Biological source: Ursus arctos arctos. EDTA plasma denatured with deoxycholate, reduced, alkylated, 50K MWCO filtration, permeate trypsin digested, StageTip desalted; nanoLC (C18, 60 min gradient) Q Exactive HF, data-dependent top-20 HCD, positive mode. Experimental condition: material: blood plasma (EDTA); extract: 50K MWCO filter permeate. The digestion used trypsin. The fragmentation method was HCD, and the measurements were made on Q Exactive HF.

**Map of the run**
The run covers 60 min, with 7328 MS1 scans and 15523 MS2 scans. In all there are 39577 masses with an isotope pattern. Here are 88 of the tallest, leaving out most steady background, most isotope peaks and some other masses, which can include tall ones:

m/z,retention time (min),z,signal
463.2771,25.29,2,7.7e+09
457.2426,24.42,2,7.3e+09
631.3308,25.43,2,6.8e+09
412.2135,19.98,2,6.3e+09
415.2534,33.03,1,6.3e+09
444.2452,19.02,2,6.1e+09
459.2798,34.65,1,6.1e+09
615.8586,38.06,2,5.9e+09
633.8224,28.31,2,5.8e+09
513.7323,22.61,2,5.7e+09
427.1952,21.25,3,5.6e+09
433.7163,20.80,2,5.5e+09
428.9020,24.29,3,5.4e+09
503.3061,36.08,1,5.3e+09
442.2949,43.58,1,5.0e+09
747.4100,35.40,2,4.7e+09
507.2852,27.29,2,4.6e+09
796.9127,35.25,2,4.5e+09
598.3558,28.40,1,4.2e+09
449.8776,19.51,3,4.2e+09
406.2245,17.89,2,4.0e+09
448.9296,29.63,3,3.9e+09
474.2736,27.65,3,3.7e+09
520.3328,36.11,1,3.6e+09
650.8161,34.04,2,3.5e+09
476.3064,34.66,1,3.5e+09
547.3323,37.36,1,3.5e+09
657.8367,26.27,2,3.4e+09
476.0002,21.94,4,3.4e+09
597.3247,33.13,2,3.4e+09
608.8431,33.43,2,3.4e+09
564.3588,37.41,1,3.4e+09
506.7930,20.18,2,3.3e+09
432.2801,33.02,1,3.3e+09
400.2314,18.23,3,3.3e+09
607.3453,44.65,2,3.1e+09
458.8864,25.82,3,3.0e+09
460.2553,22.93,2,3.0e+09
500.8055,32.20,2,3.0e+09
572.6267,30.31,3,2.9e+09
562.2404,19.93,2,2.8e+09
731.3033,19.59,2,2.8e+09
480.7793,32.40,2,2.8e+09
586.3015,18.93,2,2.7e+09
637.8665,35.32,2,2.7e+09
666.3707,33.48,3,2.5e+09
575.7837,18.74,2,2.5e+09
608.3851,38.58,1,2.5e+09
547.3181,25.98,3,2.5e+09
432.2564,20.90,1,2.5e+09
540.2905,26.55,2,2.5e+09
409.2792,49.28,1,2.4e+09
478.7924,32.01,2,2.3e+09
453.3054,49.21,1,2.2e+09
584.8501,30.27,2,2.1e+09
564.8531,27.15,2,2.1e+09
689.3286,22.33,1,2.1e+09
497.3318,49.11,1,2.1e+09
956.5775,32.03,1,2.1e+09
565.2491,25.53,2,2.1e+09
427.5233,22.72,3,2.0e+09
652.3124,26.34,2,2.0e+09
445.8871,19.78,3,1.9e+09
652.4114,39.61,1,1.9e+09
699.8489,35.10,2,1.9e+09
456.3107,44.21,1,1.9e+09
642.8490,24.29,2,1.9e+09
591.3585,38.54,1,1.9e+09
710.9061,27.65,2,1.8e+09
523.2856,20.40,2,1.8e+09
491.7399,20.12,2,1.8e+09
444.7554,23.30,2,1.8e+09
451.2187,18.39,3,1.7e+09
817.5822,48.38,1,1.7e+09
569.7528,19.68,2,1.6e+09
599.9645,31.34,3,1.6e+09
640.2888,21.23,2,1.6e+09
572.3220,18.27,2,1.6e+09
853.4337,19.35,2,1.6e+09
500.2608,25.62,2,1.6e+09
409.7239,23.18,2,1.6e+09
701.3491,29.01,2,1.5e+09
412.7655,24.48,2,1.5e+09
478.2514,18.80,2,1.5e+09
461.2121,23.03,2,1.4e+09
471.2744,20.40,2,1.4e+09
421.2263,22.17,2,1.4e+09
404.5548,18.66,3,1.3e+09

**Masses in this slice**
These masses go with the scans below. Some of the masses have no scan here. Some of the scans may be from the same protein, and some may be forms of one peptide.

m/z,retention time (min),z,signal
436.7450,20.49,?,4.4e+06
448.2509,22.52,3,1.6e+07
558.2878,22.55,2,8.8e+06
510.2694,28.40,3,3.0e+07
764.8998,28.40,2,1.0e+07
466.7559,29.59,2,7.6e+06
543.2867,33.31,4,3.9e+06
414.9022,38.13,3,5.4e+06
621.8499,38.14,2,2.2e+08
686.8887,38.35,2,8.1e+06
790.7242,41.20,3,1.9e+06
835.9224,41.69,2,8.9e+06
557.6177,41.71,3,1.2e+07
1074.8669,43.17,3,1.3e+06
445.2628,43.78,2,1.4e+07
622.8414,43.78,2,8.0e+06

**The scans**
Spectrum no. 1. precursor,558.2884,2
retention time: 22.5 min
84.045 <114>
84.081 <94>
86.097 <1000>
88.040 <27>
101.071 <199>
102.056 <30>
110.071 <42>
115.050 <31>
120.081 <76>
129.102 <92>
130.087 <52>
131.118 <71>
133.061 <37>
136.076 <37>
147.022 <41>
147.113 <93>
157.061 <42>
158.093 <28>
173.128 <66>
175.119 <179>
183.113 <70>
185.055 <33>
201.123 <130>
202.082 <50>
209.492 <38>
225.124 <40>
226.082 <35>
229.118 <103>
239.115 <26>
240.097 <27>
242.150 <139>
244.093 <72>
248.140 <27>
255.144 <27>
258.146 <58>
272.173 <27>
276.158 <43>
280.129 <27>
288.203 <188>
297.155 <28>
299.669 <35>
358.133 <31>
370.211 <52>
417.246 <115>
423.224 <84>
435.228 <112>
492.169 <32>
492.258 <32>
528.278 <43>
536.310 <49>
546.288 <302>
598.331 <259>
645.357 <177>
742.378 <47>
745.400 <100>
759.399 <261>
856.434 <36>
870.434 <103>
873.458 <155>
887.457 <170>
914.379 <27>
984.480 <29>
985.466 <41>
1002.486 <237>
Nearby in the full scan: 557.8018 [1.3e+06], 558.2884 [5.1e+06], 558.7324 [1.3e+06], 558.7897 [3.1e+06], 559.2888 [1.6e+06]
Plausible peptides:
  IDQNVEELR - 0.99
Source protein: Apolipoprotein A-IV (APOA4, A0A8M1FT95, Ursus maritimus)
Peaks accounted for:
84.045 <114> [imm(E-H2O)]
84.081 <94> [?]
86.097 <1000> [imm(L/I)]
88.040 <27> [imm(D)]
101.071 <199> [imm(Q)]
102.056 <30> [imm(E)]
110.071 <42> [?]
115.050 <31> [?]
120.081 <76> [?]
129.102 <92> [?]
130.087 <52> [?]
131.118 <71> [?]
133.061 <37> [?]
136.076 <37> [?]
147.022 <41> [?]
147.113 <93> [?]
157.061 <42> [?]
158.093 <28> [y1-NH3]
173.128 <66> [?]
175.119 <179> [y1]
183.113 <70> [?]
185.055 <33> [?]
201.123 <130> [a2]
202.082 <50> [?]
209.492 <38> [?]
225.124 <40> [?]
226.082 <35> [?]
229.118 <103> [b2]
239.115 <26> [?]
240.097 <27> [?]
242.150 <139> [?]
244.093 <72> [internal-DQ]
248.140 <27> [?]
255.144 <27> [?]
258.146 <58> [?]
272.173 <27> [?]
276.158 <43> [?]
280.129 <27> [?]
288.203 <188> [y2]
297.155 <28> [?]
299.669 <35> [?]
358.133 <31> [internal-DQN]
370.211 <52> [?]
417.246 <115> [y3]
423.224 <84> [?]
435.228 <112> [y7-H2O^2+]
492.169 <32> [?]
492.258 <32> [?]
528.278 <43> [y4-H2O]
536.310 <49> [?]
546.288 <302> [y4]
598.331 <259> [?]
645.357 <177> [y5]
742.378 <47> [y6-NH3]
745.400 <100> [?]
759.399 <261> [y6]
856.434 <36> [?]
870.434 <103> [y7-NH3]
873.458 <155> [?]
887.457 <170> [y7]
914.379 <27> [?]
984.480 <29> [y8-H2O]
985.466 <41> [y8-NH3]
1002.486 <237> [y8]

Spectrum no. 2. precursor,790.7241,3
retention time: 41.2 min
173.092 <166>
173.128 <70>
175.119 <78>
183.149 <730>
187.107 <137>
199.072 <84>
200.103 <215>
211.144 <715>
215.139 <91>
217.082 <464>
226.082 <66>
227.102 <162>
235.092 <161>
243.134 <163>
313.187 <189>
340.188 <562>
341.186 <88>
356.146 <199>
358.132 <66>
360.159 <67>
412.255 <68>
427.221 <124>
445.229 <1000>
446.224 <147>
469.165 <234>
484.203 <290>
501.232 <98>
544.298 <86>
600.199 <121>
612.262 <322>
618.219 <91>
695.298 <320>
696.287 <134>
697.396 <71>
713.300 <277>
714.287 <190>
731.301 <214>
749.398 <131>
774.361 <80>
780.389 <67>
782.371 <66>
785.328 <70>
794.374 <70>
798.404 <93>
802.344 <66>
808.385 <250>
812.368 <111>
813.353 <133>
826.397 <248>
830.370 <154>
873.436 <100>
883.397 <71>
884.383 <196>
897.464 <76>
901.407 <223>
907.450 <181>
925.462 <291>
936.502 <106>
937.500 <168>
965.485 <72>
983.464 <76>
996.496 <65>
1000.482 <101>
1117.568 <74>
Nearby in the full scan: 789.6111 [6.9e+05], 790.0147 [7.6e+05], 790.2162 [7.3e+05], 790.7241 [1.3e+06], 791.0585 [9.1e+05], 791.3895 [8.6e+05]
Plausible peptides:
  ENQDMLVAVPEEQQTLVPLES selected as M+1 - 0.90
Source protein: Apolipoprotein A-IV (APOA4, A0A8M1FT95, Ursus maritimus)
Peaks accounted for:
173.092 <166> [?]
173.128 <70> [?]
175.119 <78> [?]
183.149 <730> [?]
187.107 <137> [?]
199.072 <84> [?]
200.103 <215> [?]
211.144 <715> [?]
215.139 <91> [?]
217.082 <464> [y2-H2O]
226.082 <66> [b2-H2O]
227.102 <162> [?]
235.092 <161> [y2]
243.134 <163> [?]
313.187 <189> [?]
340.188 <562> [internal-PLE]
341.186 <88> [?]
356.146 <199> [internal-PEE]
358.132 <66> [?]
360.159 <67> [internal-DML]
412.255 <68> [?]
427.221 <124> [y4-H2O]
445.229 <1000> [y4]
446.224 <147> [?]
469.165 <234> [b4-H2O]
484.203 <290> [internal-PEEQ]
501.232 <98> [?]
544.298 <86> [y5]
600.199 <121> [?]
612.262 <322> [internal-PEEQQ]
618.219 <91> [b5]
695.298 <320> [?]
696.287 <134> [?]
697.396 <71> [?]
713.300 <277> [?]
714.287 <190> [?]
731.301 <214> [b6]
749.398 <131> [?]
774.361 <80> [?]
780.389 <67> [?]
782.371 <66> [?]
785.328 <70> [?]
794.374 <70> [?]
798.404 <93> [?]
802.344 <66> [?]
808.385 <250> [?]
812.368 <111> [?]
813.353 <133> [?]
826.397 <248> [?]
830.370 <154> [b7]
873.436 <100> [?]
883.397 <71> [b8-H2O]
884.383 <196> [b8-NH3]
897.464 <76> [?]
901.407 <223> [b8]
907.450 <181> [?]
925.462 <291> [?]
936.502 <106> [?]
937.500 <168> [?]
965.485 <72> [?]
983.464 <76> [?]
996.496 <65> [?]
1000.482 <101> [b9]
1117.568 <74> [?]

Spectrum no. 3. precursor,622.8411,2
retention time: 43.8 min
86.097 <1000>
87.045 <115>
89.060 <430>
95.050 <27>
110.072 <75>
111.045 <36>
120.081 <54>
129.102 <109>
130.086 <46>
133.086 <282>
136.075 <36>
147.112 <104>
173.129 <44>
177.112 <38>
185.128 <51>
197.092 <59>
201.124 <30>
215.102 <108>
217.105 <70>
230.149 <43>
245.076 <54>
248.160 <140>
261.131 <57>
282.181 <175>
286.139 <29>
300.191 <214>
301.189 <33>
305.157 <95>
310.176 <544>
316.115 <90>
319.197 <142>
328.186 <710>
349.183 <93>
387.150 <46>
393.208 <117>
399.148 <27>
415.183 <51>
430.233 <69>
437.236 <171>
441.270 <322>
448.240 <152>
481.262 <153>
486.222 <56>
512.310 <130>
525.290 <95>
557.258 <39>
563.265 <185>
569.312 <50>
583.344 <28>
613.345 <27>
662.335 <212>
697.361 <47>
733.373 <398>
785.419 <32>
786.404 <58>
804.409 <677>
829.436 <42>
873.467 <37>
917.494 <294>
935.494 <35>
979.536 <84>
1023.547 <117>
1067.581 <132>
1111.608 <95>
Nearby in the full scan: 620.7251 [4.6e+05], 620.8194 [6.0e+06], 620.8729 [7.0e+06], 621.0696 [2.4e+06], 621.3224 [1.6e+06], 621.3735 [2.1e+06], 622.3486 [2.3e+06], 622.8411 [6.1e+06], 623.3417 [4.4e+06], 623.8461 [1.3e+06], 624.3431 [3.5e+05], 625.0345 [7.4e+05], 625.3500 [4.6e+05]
Plausible peptides:
  [+27.9949]-VSLLAAVDEATK - 0.75
  VS[+27.9949]LLAAVDEATK - 0.15
The doubt is over which residue is modified.
Source protein: Apolipoprotein A-I (APOA1, A0A452S0P0, Ursus americanus)
Peaks accounted for under the best match:
86.097 <1000> [imm(L/I)]
87.045 <115> [?]
89.060 <430> [?]
95.050 <27> [?]
110.072 <75> [?]
111.045 <36> [?]
120.081 <54> [?]
129.102 <109> [y1-H2O]
130.086 <46> [y1-NH3]
133.086 <282> [?]
136.075 <36> [?]
147.112 <104> [y1]
173.129 <44> [internal-SL-CO]
177.112 <38> [?]
185.128 <51> [internal-LA]
197.092 <59> [b2-H2O]
201.124 <30> [internal-SL]
215.102 <108> [b2]
217.105 <70> [?]
230.149 <43> [y2-H2O]
245.076 <54> [internal-DE]
248.160 <140> [y2]
261.131 <57> [?]
282.181 <175> [?]
286.139 <29> [internal-AVD]
300.191 <214> [a3]
301.189 <33> [y3-H2O]
305.157 <95> [?]
310.176 <544> [b3-H2O]
316.115 <90> [internal-DEA]
319.197 <142> [y3]
328.186 <710> [b3]
349.183 <93> [?]
387.150 <46> [?]
393.208 <117> [?]
399.148 <27> [?]
415.183 <51> [internal-AVDE]
430.233 <69> [y4-H2O]
437.236 <171> [?]
441.270 <322> [b4]
448.240 <152> [y4]
481.262 <153> [?]
486.222 <56> [?]
512.310 <130> [b5]
525.290 <95> [?]
557.258 <39> [?]
563.265 <185> [y5]
569.312 <50> [?]
583.344 <28> [b6]
613.345 <27> [?]
662.335 <212> [y6]
697.361 <47> [?]
733.373 <398> [y7]
785.419 <32> [?]
786.404 <58> [y8-H2O]
804.409 <677> [y8]
829.436 <42> [?]
873.467 <37> [?]
917.494 <294> [y9]
935.494 <35> [?]
979.536 <84> [?]
1023.547 <117> [?]
1067.581 <132> [?]
1111.608 <95> [?]

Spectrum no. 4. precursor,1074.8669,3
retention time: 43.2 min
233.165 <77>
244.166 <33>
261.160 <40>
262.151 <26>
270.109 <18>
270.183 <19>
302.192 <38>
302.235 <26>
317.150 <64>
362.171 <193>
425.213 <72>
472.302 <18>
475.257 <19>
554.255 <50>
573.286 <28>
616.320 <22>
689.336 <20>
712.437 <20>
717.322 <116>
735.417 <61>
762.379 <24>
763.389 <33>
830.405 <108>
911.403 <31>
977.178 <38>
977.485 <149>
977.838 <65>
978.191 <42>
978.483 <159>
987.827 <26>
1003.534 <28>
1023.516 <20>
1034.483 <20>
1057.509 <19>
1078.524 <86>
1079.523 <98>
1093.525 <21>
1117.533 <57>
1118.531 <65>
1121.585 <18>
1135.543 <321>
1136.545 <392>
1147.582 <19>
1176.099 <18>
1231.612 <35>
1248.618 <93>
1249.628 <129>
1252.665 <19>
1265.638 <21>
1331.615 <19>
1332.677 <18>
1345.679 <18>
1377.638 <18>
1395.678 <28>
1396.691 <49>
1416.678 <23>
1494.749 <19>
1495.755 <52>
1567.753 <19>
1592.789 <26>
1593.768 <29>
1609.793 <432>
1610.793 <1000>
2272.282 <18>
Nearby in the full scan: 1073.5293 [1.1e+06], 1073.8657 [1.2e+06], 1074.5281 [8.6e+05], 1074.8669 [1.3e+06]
Plausible peptides:
  TAAKGEATAERPGEAAVASSPSKANGQEN[+0.9840]GHVK selected as M+1 - 0.25
  TAAKGEATAERPGEAAVASSPSKAN[+0.9840]GQENGHVK selected as M+1 - 0.20
  TAAKGEATAERPGEAAVASSPSKANGQENGHVK selected as M+2 - 0.10
  something unlisted - 0.45
Deamidation and a 13C precursor both add about 1 Da.
Source protein: Myristoylated alanine-rich C-kinase substrate (MARCKS, A0A8M1FNF8, Ursus maritimus), if the peptide is right
Peaks accounted for under the best match:
233.165 <77> [?]
244.166 <33> [?]
261.160 <40> [?]
262.151 <26> [?]
270.109 <18> [?]
270.183 <19> [?]
302.192 <38> [?]
302.235 <26> [?]
317.150 <64> [?]
362.171 <193> [?]
425.213 <72> [?]
472.302 <18> [?]
475.257 <19> [?]
554.255 <50> [?]
573.286 <28> [?]
616.320 <22> [?]
689.336 <20> [?]
712.437 <20> [?]
717.322 <116> [?]
735.417 <61> [?]
762.379 <24> [?]
763.389 <33> [?]
830.405 <108> [?]
911.403 <31> [?]
977.178 <38> [?]
977.485 <149> [?]
977.838 <65> [?]
978.191 <42> [?]
978.483 <159> [?]
987.827 <26> [?]
1003.534 <28> [?]
1023.516 <20> [?]
1034.483 <20> [?]
1057.509 <19> [?]
1078.524 <86> [?]
1079.523 <98> [?]
1093.525 <21> [?]
1117.533 <57> [?]
1118.531 <65> [?]
1121.585 <18> [?]
1135.543 <321> [?]
1136.545 <392> [?]
1147.582 <19> [?]
1176.099 <18> [?]
1231.612 <35> [?]
1248.618 <93> [?]
1249.628 <129> [?]
1252.665 <19> [?]
1265.638 <21> [?]
1331.615 <19> [?]
1332.677 <18> [y27^2+]
1345.679 <18> [?]
1377.638 <18> [?]
1395.678 <28> [?]
1396.691 <49> [?]
1416.678 <23> [y29-H2O^2+]
1494.749 <19> [?]
1495.755 <52> [?]
1567.753 <19> [?]
1592.789 <26> [b17-H2O]
1593.768 <29> [b17-NH3]
1609.793 <432> [?]
1610.793 <1000> [b17]
2272.282 <18> [?]

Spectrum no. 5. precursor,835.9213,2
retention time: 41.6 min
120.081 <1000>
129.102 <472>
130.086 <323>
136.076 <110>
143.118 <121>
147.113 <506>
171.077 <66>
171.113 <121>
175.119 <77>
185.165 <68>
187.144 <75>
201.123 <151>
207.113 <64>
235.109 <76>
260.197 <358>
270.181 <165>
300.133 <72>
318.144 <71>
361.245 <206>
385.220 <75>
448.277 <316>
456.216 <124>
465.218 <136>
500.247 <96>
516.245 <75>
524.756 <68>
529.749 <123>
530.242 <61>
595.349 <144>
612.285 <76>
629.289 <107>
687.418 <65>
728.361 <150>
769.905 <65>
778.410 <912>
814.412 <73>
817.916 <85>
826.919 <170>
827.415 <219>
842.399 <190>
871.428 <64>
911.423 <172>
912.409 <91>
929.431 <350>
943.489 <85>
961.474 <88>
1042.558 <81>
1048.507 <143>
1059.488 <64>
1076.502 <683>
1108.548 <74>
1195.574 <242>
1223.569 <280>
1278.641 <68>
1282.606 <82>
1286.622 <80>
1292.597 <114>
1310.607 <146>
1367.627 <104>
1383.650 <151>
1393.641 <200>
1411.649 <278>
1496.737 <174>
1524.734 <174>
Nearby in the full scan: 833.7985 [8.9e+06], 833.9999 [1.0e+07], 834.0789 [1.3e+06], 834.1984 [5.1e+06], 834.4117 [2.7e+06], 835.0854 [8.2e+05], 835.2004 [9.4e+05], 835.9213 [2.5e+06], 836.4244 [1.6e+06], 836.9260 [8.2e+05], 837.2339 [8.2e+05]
Plausible peptides:
  DLRDEVNSFFSTLK - 0.99
Source protein: Apolipoprotein A-IV (APOA4, A0A8M1FT95, Ursus maritimus)
Peaks accounted for:
120.081 <1000> [imm(F)]
129.102 <472> [y1-H2O]
130.086 <323> [y1-NH3]
136.076 <110> [?]
143.118 <121> [?]
147.113 <506> [y1]
171.077 <66> [?]
171.113 <121> [?]
175.119 <77> [?]
185.165 <68> [?]
187.144 <75> [?]
201.123 <151> [a2]
207.113 <64> [internal-SF-CO]
235.109 <76> [internal-SF]
260.197 <358> [y2]
270.181 <165> [?]
300.133 <72> [?]
318.144 <71> [?]
361.245 <206> [y3]
385.220 <75> [b3]
448.277 <316> [y4]
456.216 <124> [b8-H2O^2+]
465.218 <136> [b8^2+]
500.247 <96> [b4]
516.245 <75> [?]
524.756 <68> [?]
529.749 <123> [b9-H2O^2+]
530.242 <61> [b9-NH3^2+]
595.349 <144> [y5]
612.285 <76> [b10^2+]
629.289 <107> [b5]
687.418 <65> [?]
728.361 <150> [b6]
769.905 <65> [?]
778.410 <912> [y13^2+]
814.412 <73> [a7]
817.916 <85> [?]
826.919 <170> [p-H2O^2+]
827.415 <219> [p-NH3^2+]
842.399 <190> [b7]
871.428 <64> [?]
911.423 <172> [b8-H2O]
912.409 <91> [b8-NH3]
929.431 <350> [b8]
943.489 <85> [y8]
961.474 <88> [?]
1042.558 <81> [y9]
1048.507 <143> [a9]
1059.488 <64> [?]
1076.502 <683> [b9]
1108.548 <74> [?]
1195.574 <242> [a10]
1223.569 <280> [b10]
1278.641 <68> [?]
1282.606 <82> [a11]
1286.622 <80> [y11]
1292.597 <114> [b11-H2O]
1310.607 <146> [b11]
1367.627 <104> [?]
1383.650 <151> [a12]
1393.641 <200> [b12-H2O]
1411.649 <278> [b12]
1496.737 <174> [a13]
1524.734 <174> [b13]

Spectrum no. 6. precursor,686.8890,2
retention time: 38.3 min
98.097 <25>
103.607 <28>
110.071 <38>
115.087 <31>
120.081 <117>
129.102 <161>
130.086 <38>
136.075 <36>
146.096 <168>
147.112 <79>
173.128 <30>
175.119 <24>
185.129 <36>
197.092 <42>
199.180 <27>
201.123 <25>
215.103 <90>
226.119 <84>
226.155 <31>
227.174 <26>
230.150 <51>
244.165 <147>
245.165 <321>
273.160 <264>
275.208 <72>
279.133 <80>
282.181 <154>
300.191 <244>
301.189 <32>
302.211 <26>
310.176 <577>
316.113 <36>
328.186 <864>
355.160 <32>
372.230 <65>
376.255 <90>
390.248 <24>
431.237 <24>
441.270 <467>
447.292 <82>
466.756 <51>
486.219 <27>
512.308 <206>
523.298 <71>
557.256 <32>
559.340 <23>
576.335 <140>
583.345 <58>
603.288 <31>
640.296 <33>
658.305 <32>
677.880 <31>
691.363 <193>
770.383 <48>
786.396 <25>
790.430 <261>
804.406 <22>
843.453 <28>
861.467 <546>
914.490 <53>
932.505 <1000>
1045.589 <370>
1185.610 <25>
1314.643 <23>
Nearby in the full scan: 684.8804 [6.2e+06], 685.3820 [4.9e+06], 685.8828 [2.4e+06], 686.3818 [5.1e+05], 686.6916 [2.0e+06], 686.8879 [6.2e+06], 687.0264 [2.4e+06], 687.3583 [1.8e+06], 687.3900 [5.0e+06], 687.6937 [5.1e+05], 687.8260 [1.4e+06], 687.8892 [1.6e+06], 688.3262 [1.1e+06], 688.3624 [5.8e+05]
Plausible peptides:
  [+27.9949]-VSLLAAVDEATKK - 0.80
  VS[+27.9949]LLAAVDEATKK - 0.10
The doubt is over which residue is modified.
Source protein: Apolipoprotein A-I (APOA1, A0A452S0P0, Ursus americanus)
Peaks accounted for under the best match:
98.097 <25> [?]
103.607 <28> [?]
110.071 <38> [?]
115.087 <31> [?]
120.081 <117> [?]
129.102 <161> [y1-H2O]
130.086 <38> [y1-NH3]
136.075 <36> [?]
146.096 <168> [?]
147.112 <79> [y1]
173.128 <30> [internal-SL-CO]
175.119 <24> [?]
185.129 <36> [internal-LA]
197.092 <42> [b2-H2O]
199.180 <27> [internal-LL-CO]
201.123 <25> [internal-SL]
215.103 <90> [b2]
226.119 <84> [?]
226.155 <31> [?]
227.174 <26> [internal-LL]
230.150 <51> [internal-TK]
244.165 <147> [?]
245.165 <321> [?]
273.160 <264> [?]
275.208 <72> [y2]
279.133 <80> [?]
282.181 <154> [?]
300.191 <244> [a3]
301.189 <32> [internal-ATK]
302.211 <26> [?]
310.176 <577> [b3-H2O]
316.113 <36> [internal-DEA]
328.186 <864> [b3]
355.160 <32> [?]
372.230 <65> [?]
376.255 <90> [y3]
390.248 <24> [?]
431.237 <24> [y8^2+]
441.270 <467> [b4]
447.292 <82> [y4]
466.756 <51> [y9^2+]
486.219 <27> [?]
512.308 <206> [b5]
523.298 <71> [y10^2+]
557.256 <32> [?]
559.340 <23> [?]
576.335 <140> [y5]
583.345 <58> [b6]
603.288 <31> [?]
640.296 <33> [?]
658.305 <32> [?]
677.880 <31> [p-H2O^2+]
691.363 <193> [y6]
770.383 <48> [?]
786.396 <25> [?]
790.430 <261> [y7]
804.406 <22> [?]
843.453 <28> [y8-H2O]
861.467 <546> [y8]
914.490 <53> [y9-H2O]
932.505 <1000> [y9]
1045.589 <370> [y10]
1185.610 <25> [?]
1314.643 <23> [?]

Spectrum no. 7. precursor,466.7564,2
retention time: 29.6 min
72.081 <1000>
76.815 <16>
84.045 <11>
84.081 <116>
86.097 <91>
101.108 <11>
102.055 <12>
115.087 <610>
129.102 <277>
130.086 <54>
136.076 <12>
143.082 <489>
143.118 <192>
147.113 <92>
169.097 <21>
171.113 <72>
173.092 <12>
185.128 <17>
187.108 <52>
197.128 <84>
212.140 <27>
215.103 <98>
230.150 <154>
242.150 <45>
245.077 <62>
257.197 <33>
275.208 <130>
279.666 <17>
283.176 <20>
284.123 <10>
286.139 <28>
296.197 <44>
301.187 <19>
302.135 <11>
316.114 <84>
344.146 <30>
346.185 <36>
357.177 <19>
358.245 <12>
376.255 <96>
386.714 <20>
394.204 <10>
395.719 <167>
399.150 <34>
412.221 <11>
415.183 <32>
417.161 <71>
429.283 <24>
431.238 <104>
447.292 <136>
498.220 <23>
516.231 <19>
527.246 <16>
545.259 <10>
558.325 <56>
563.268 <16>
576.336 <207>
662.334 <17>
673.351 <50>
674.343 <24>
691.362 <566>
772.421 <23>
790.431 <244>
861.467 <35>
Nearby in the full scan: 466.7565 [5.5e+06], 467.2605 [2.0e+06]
Plausible peptides:
  AAVDEATKK - 0.99
Source protein: Apolipoprotein A-I (APOA1, A0A452S0P0, Ursus americanus)
Peaks accounted for:
72.081 <1000> [imm(V)]
76.815 <16> [?]
84.045 <11> [imm(E-H2O)]
84.081 <116> [imm(K-NH3)]
86.097 <91> [?]
101.108 <11> [imm(K)]
102.055 <12> [imm(E)]
115.087 <610> [a2]
129.102 <277> [y1-H2O]
130.086 <54> [y1-NH3]
136.076 <12> [?]
143.082 <489> [b2]
143.118 <192> [internal-AV-CO]
147.113 <92> [y1]
169.097 <21> [?]
171.113 <72> [internal-AV]
173.092 <12> [internal-AT]
185.128 <17> [?]
187.108 <52> [internal-VD-CO]
197.128 <84> [?]
212.140 <27> [internal-TK-H2O]
215.103 <98> [internal-VD]
230.150 <154> [internal-TK]
242.150 <45> [b3]
245.077 <62> [internal-DE]
257.197 <33> [y2-H2O]
275.208 <130> [y2]
279.666 <17> [y5-H2O^2+]
283.176 <20> [internal-ATK-H2O]
284.123 <10> [internal-EAT-H2O]
286.139 <28> [internal-AVD]
296.197 <44> [?]
301.187 <19> [internal-ATK]
302.135 <11> [internal-EAT]
316.114 <84> [internal-DEA]
344.146 <30> [internal-VDE]
346.185 <36> [y6^2+]
357.177 <19> [b4]
358.245 <12> [y3-H2O]
376.255 <96> [y3]
386.714 <20> [y7-H2O^2+]
394.204 <10> [?]
395.719 <167> [y7^2+]
399.150 <34> [?]
412.221 <11> [?]
415.183 <32> [internal-AVDE]
417.161 <71> [internal-DEAT]
429.283 <24> [y4-H2O]
431.238 <104> [y8^2+]
447.292 <136> [y4]
498.220 <23> [?]
516.231 <19> [?]
527.246 <16> [?]
545.259 <10> [?]
558.325 <56> [y5-H2O]
563.268 <16> [?]
576.336 <207> [y5]
662.334 <17> [?]
673.351 <50> [y6-H2O]
674.343 <24> [?]
691.362 <566> [y6]
772.421 <23> [y7-H2O]
790.431 <244> [y7]
861.467 <35> [y8]

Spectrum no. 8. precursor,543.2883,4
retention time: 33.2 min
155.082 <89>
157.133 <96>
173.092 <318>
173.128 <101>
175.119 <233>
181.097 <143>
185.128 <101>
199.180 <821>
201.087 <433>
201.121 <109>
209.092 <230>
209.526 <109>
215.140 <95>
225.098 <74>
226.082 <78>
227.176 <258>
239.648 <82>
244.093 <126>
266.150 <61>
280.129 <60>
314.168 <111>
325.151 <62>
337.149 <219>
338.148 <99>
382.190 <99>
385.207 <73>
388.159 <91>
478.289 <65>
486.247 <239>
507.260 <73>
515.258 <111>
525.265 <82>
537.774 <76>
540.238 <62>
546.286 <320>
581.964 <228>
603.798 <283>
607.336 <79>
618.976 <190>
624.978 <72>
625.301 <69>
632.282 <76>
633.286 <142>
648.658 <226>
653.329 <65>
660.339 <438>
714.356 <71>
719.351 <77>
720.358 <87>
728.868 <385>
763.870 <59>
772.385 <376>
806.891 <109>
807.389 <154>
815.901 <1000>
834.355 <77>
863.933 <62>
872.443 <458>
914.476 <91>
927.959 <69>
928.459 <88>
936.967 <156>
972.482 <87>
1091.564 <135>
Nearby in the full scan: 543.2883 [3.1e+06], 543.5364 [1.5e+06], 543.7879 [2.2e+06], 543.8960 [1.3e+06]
Plausible peptides:
  LLAELSSHLDQQVEEFRR - 0.99
Source protein: Apolipoprotein A-IV (APOA4, A0A8M1FT95, Ursus maritimus)
Peaks accounted for:
155.082 <89> [?]
157.133 <96> [internal-LA-CO]
173.092 <318> [internal-AE-CO]
173.128 <101> [internal-LS-CO]
175.119 <233> [y1]
181.097 <143> [?]
185.128 <101> [internal-LA]
199.180 <821> [a2]
201.087 <433> [internal-AE]
201.121 <109> [internal-LS]
209.092 <230> [?]
209.526 <109> [?]
215.140 <95> [?]
225.098 <74> [internal-SH]
226.082 <78> [?]
227.176 <258> [b2]
239.648 <82> [y3^2+]
244.093 <126> [internal-DQ]
266.150 <61> [?]
280.129 <60> [?]
314.168 <111> [?]
325.151 <62> [?]
337.149 <219> [?]
338.148 <99> [?]
382.190 <99> [?]
385.207 <73> [?]
388.159 <91> [?]
478.289 <65> [y3]
486.247 <239> [y11^3+]
507.260 <73> [?]
515.258 <111> [y12^3+]
525.265 <82> [?]
537.774 <76> [y8-NH3^2+]
540.238 <62> [?]
546.286 <320> [y8^2+]
581.964 <228> [y14^3+]
603.798 <283> [y9^2+]
607.336 <79> [y4]
618.976 <190> [?]
624.978 <72> [y15^3+]
625.301 <69> [?]
632.282 <76> [?]
633.286 <142> [?]
648.658 <226> [y16^3+]
653.329 <65> [?]
660.339 <438> [y10^2+]
714.356 <71> [?]
719.351 <77> [y5-NH3]
720.358 <87> [y11-NH3^2+]
728.868 <385> [y11^2+]
763.870 <59> [y12-NH3^2+]
772.385 <376> [y12^2+]
806.891 <109> [y13-H2O^2+]
807.389 <154> [y13-NH3^2+]
815.901 <1000> [y13^2+]
834.355 <77> [?]
863.933 <62> [y14-NH3^2+]
872.443 <458> [y14^2+]
914.476 <91> [?]
927.959 <69> [y15-H2O^2+]
928.459 <88> [y15-NH3^2+]
936.967 <156> [y15^2+]
972.482 <87> [y16^2+]
1091.564 <135> [y8]

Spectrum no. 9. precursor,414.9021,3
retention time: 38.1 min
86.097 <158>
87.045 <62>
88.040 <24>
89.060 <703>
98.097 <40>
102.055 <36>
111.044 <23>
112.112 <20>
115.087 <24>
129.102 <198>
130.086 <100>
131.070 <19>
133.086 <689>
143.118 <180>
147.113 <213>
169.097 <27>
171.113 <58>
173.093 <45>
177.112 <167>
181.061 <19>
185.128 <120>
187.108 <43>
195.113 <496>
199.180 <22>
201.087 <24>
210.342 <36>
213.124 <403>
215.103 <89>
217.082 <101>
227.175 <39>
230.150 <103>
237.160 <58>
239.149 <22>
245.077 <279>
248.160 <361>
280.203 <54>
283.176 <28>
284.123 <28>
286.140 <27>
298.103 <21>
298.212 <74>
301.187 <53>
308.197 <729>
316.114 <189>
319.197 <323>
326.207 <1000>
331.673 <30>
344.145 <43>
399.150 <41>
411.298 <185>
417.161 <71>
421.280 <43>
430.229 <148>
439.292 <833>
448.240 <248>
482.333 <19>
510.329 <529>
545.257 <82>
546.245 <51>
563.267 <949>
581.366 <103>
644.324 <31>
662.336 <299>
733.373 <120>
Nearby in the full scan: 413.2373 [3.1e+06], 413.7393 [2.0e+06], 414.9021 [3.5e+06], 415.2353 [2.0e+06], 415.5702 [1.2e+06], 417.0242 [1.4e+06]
Plausible peptides:
  [+26.0157]-VSLLAAVDEATK - 0.90
Source protein: Apolipoprotein A-I (APOA1, A0A452S0P0, Ursus americanus)
Peaks accounted for:
86.097 <158> [imm(L/I)]
87.045 <62> [?]
88.040 <24> [imm(D)]
89.060 <703> [?]
98.097 <40> [a1]
102.055 <36> [imm(E)]
111.044 <23> [?]
112.112 <20> [?]
115.087 <24> [?]
129.102 <198> [y1-H2O]
130.086 <100> [y1-NH3]
131.070 <19> [?]
133.086 <689> [?]
143.118 <180> [internal-AV-CO]
147.113 <213> [y1]
169.097 <27> [?]
171.113 <58> [internal-AV]
173.093 <45> [internal-AT]
177.112 <167> [?]
181.061 <19> [?]
185.128 <120> [a2]
187.108 <43> [internal-VD-CO]
195.113 <496> [b2-H2O]
199.180 <22> [internal-LL-CO]
201.087 <24> [internal-EA]
210.342 <36> [?]
213.124 <403> [b2]
215.103 <89> [internal-VD]
217.082 <101> [internal-DE-CO]
227.175 <39> [internal-LL]
230.150 <103> [y2-H2O]
237.160 <58> [?]
239.149 <22> [?]
245.077 <279> [internal-DE]
248.160 <361> [y2]
280.203 <54> [?]
283.176 <28> [?]
284.123 <28> [?]
286.140 <27> [internal-AVD]
298.103 <21> [internal-DEA-H2O]
298.212 <74> [a3]
301.187 <53> [y3-H2O]
308.197 <729> [b3-H2O]
316.114 <189> [internal-DEA]
319.197 <323> [y3]
326.207 <1000> [b3]
331.673 <30> [y6^2+]
344.145 <43> [internal-VDE]
399.150 <41> [?]
411.298 <185> [a4]
417.161 <71> [internal-DEAT]
421.280 <43> [b4-H2O]
430.229 <148> [y4-H2O]
439.292 <833> [b4]
448.240 <248> [y4]
482.333 <19> [a5]
510.329 <529> [b5]
545.257 <82> [y5-H2O]
546.245 <51> [y5-NH3]
563.267 <949> [y5]
581.366 <103> [b6]
644.324 <31> [y6-H2O]
662.336 <299> [y6]
733.373 <120> [y7]

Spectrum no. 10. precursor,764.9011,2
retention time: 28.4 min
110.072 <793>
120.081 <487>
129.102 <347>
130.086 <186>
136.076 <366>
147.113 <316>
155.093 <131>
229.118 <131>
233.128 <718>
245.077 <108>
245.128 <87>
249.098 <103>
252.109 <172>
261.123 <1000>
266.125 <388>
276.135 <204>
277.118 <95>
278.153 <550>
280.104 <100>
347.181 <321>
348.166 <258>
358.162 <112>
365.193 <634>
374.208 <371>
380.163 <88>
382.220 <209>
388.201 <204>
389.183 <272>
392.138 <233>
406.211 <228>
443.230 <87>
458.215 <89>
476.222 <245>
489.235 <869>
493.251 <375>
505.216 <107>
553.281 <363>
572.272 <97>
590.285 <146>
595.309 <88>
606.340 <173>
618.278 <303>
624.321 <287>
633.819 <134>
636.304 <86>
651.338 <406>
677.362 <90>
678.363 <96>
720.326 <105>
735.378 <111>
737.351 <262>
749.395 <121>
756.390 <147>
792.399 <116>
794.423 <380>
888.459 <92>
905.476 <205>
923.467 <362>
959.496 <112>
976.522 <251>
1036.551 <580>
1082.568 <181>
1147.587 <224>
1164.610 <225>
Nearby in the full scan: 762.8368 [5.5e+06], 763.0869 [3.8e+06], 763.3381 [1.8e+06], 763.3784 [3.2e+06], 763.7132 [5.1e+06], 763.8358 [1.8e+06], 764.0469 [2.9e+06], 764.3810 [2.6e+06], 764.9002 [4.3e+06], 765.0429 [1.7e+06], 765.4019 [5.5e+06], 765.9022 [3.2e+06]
Plausible peptides:
  LNHQLEGLAFQMK - 0.99
Source protein: Apolipoprotein A-IV (APOA4, A0A8M1FT95, Ursus maritimus)
Peaks accounted for:
110.072 <793> [imm(H)]
120.081 <487> [imm(F)]
129.102 <347> [y1-H2O]
130.086 <186> [y1-NH3]
136.076 <366> [?]
147.113 <316> [y1]
155.093 <131> [?]
229.118 <131> [?]
233.128 <718> [?]
245.077 <108> [?]
245.128 <87> [?]
249.098 <103> [?]
252.109 <172> [internal-NH]
261.123 <1000> [y2-NH3]
266.125 <388> [internal-HQ]
276.135 <204> [internal-FQ]
277.118 <95> [?]
278.153 <550> [y2]
280.104 <100> [?]
347.181 <321> [b3-H2O]
348.166 <258> [b3-NH3]
358.162 <112> [?]
365.193 <634> [b3]
374.208 <371> [?]
380.163 <88> [?]
382.220 <209> [?]
388.201 <204> [y3-H2O]
389.183 <272> [y3-NH3]
392.138 <233> [?]
406.211 <228> [y3]
443.230 <87> [?]
458.215 <89> [?]
476.222 <245> [b4-NH3]
489.235 <869> [?]
493.251 <375> [b4]
505.216 <107> [?]
553.281 <363> [y4]
572.272 <97> [?]
590.285 <146> [?]
595.309 <88> [?]
606.340 <173> [b5]
618.278 <303> [?]
624.321 <287> [y5]
633.819 <134> [?]
636.304 <86> [?]
651.338 <406> [y11^2+]
677.362 <90> [?]
678.363 <96> [?]
720.326 <105> [?]
735.378 <111> [b6]
737.351 <262> [?]
749.395 <121> [?]
756.390 <147> [p-NH3^2+]
792.399 <116> [b7]
794.423 <380> [y7]
888.459 <92> [b8-NH3]
905.476 <205> [b8]
923.467 <362> [y8]
959.496 <112> [b9-NH3]
976.522 <251> [b9]
1036.551 <580> [y9]
1082.568 <181> [?]
1147.587 <224> [y10-NH3]
1164.610 <225> [y10]

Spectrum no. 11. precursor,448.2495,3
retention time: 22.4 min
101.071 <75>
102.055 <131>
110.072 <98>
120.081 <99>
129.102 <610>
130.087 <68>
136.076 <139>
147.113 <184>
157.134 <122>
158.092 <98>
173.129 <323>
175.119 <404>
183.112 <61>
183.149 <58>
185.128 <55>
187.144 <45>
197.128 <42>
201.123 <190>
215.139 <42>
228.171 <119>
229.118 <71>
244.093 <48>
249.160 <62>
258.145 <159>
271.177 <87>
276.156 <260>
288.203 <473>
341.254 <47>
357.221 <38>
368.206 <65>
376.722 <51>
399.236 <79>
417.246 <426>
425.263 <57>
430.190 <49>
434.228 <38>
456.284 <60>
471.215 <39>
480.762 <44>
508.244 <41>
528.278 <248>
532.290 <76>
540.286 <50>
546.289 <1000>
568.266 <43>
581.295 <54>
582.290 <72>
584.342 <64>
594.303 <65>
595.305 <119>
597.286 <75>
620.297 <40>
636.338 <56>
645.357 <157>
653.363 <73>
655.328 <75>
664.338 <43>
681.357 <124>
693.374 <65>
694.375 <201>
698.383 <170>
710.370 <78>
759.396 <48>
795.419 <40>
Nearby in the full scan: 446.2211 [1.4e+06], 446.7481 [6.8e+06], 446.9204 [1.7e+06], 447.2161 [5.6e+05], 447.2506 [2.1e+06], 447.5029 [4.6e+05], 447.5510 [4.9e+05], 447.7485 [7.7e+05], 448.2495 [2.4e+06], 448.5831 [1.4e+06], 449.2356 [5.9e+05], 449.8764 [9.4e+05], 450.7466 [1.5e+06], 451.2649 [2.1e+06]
Against scan 1, the neutral mass is about 227.16 Da heavier. Recurring here: scan 1's y1, y2, y3, y4, y5 and y6. Shifted by that mass: scan 1's b2 to 456.284 (b4 here).
Plausible peptides:
  VKIDQNVEELR - 0.98
Source protein: Apolipoprotein A-IV (APOA4, A0A8M1FT95, Ursus maritimus)
Peaks accounted for:
101.071 <75> [imm(Q)]
102.055 <131> [imm(E)]
110.072 <98> [?]
120.081 <99> [?]
129.102 <610> [?]
130.087 <68> [?]
136.076 <139> [?]
147.113 <184> [?]
157.134 <122> [?]
158.092 <98> [y1-NH3]
173.129 <323> [?]
175.119 <404> [y1]
183.112 <61> [?]
183.149 <58> [?]
185.128 <55> [?]
187.144 <45> [?]
197.128 <42> [?]
201.123 <190> [internal-ID-CO]
215.139 <42> [?]
228.171 <119> [b2]
229.118 <71> [internal-ID]
244.093 <48> [internal-DQ]
249.160 <62> [?]
258.145 <159> [?]
271.177 <87> [y2-NH3]
276.156 <260> [?]
288.203 <473> [y2]
341.254 <47> [b3]
357.221 <38> [?]
368.206 <65> [?]
376.722 <51> [?]
399.236 <79> [y3-H2O]
417.246 <426> [y3]
425.263 <57> [?]
430.190 <49> [?]
434.228 <38> [?]
456.284 <60> [b4]
471.215 <39> [?]
480.762 <44> [?]
508.244 <41> [?]
528.278 <248> [y4-H2O]
532.290 <76> [?]
540.286 <50> [?]
546.289 <1000> [y4]
568.266 <43> [?]
581.295 <54> [?]
582.290 <72> [?]
584.342 <64> [b5]
594.303 <65> [?]
595.305 <119> [?]
597.286 <75> [?]
620.297 <40> [?]
636.338 <56> [?]
645.357 <157> [y5]
653.363 <73> [?]
655.328 <75> [?]
664.338 <43> [?]
681.357 <124> [b6-NH3]
693.374 <65> [?]
694.375 <201> [?]
698.383 <170> [b6]
710.370 <78> [?]
759.396 <48> [y6]
795.419 <40> [?]

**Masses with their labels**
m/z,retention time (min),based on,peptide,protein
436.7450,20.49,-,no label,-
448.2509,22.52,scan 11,VKIDQNVEELR,APOA4
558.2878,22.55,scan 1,IDQNVEELR,APOA4
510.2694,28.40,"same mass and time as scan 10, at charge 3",LNHQLEGLAFQMK,APOA4
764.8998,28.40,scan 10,LNHQLEGLAFQMK,APOA4
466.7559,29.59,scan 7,AAVDEATKK,APOA1
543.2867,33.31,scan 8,LLAELSSHLDQQVEEFRR,APOA4
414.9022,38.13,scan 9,[+26.0157]-VSLLAAVDEATK,APOA1
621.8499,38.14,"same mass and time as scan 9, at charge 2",[+26.0157]-VSLLAAVDEATK,APOA1
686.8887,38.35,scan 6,[+27.9949]-VSLLAAVDEATKK (site uncertain),APOA1
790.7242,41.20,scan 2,ENQDMLVAVPEEQQTLVPLES selected as M+1,APOA4
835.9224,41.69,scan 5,DLRDEVNSFFSTLK,APOA4
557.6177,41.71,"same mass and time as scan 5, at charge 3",DLRDEVNSFFSTLK,APOA4
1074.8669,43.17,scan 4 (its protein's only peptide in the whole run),TAAKGEATAERPGEAAVASSPSKANGQEN[+0.9840]GHVK selected as M+1 (only a guess),"MARCKS, if the peptide is right (rests on one peptide)"
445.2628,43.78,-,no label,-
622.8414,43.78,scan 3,[+27.9949]-VSLLAAVDEATK (site uncertain),APOA1

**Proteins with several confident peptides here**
- Scans 1, 2, 5, 8, 10 and 11: 6 peptides of Apolipoprotein A-IV (APOA4, A0A8M1FT95, Ursus maritimus). These scans cover residues 210-220, 234-246, 288-305, 346-359 and 362-382 of its 382 residues.
- Scans 3, 6, 7 and 9: 3 peptides of Apolipoprotein A-I (APOA1, A0A452S0P0, Ursus americanus). These scans cover residues 250-262 of its 266 residues.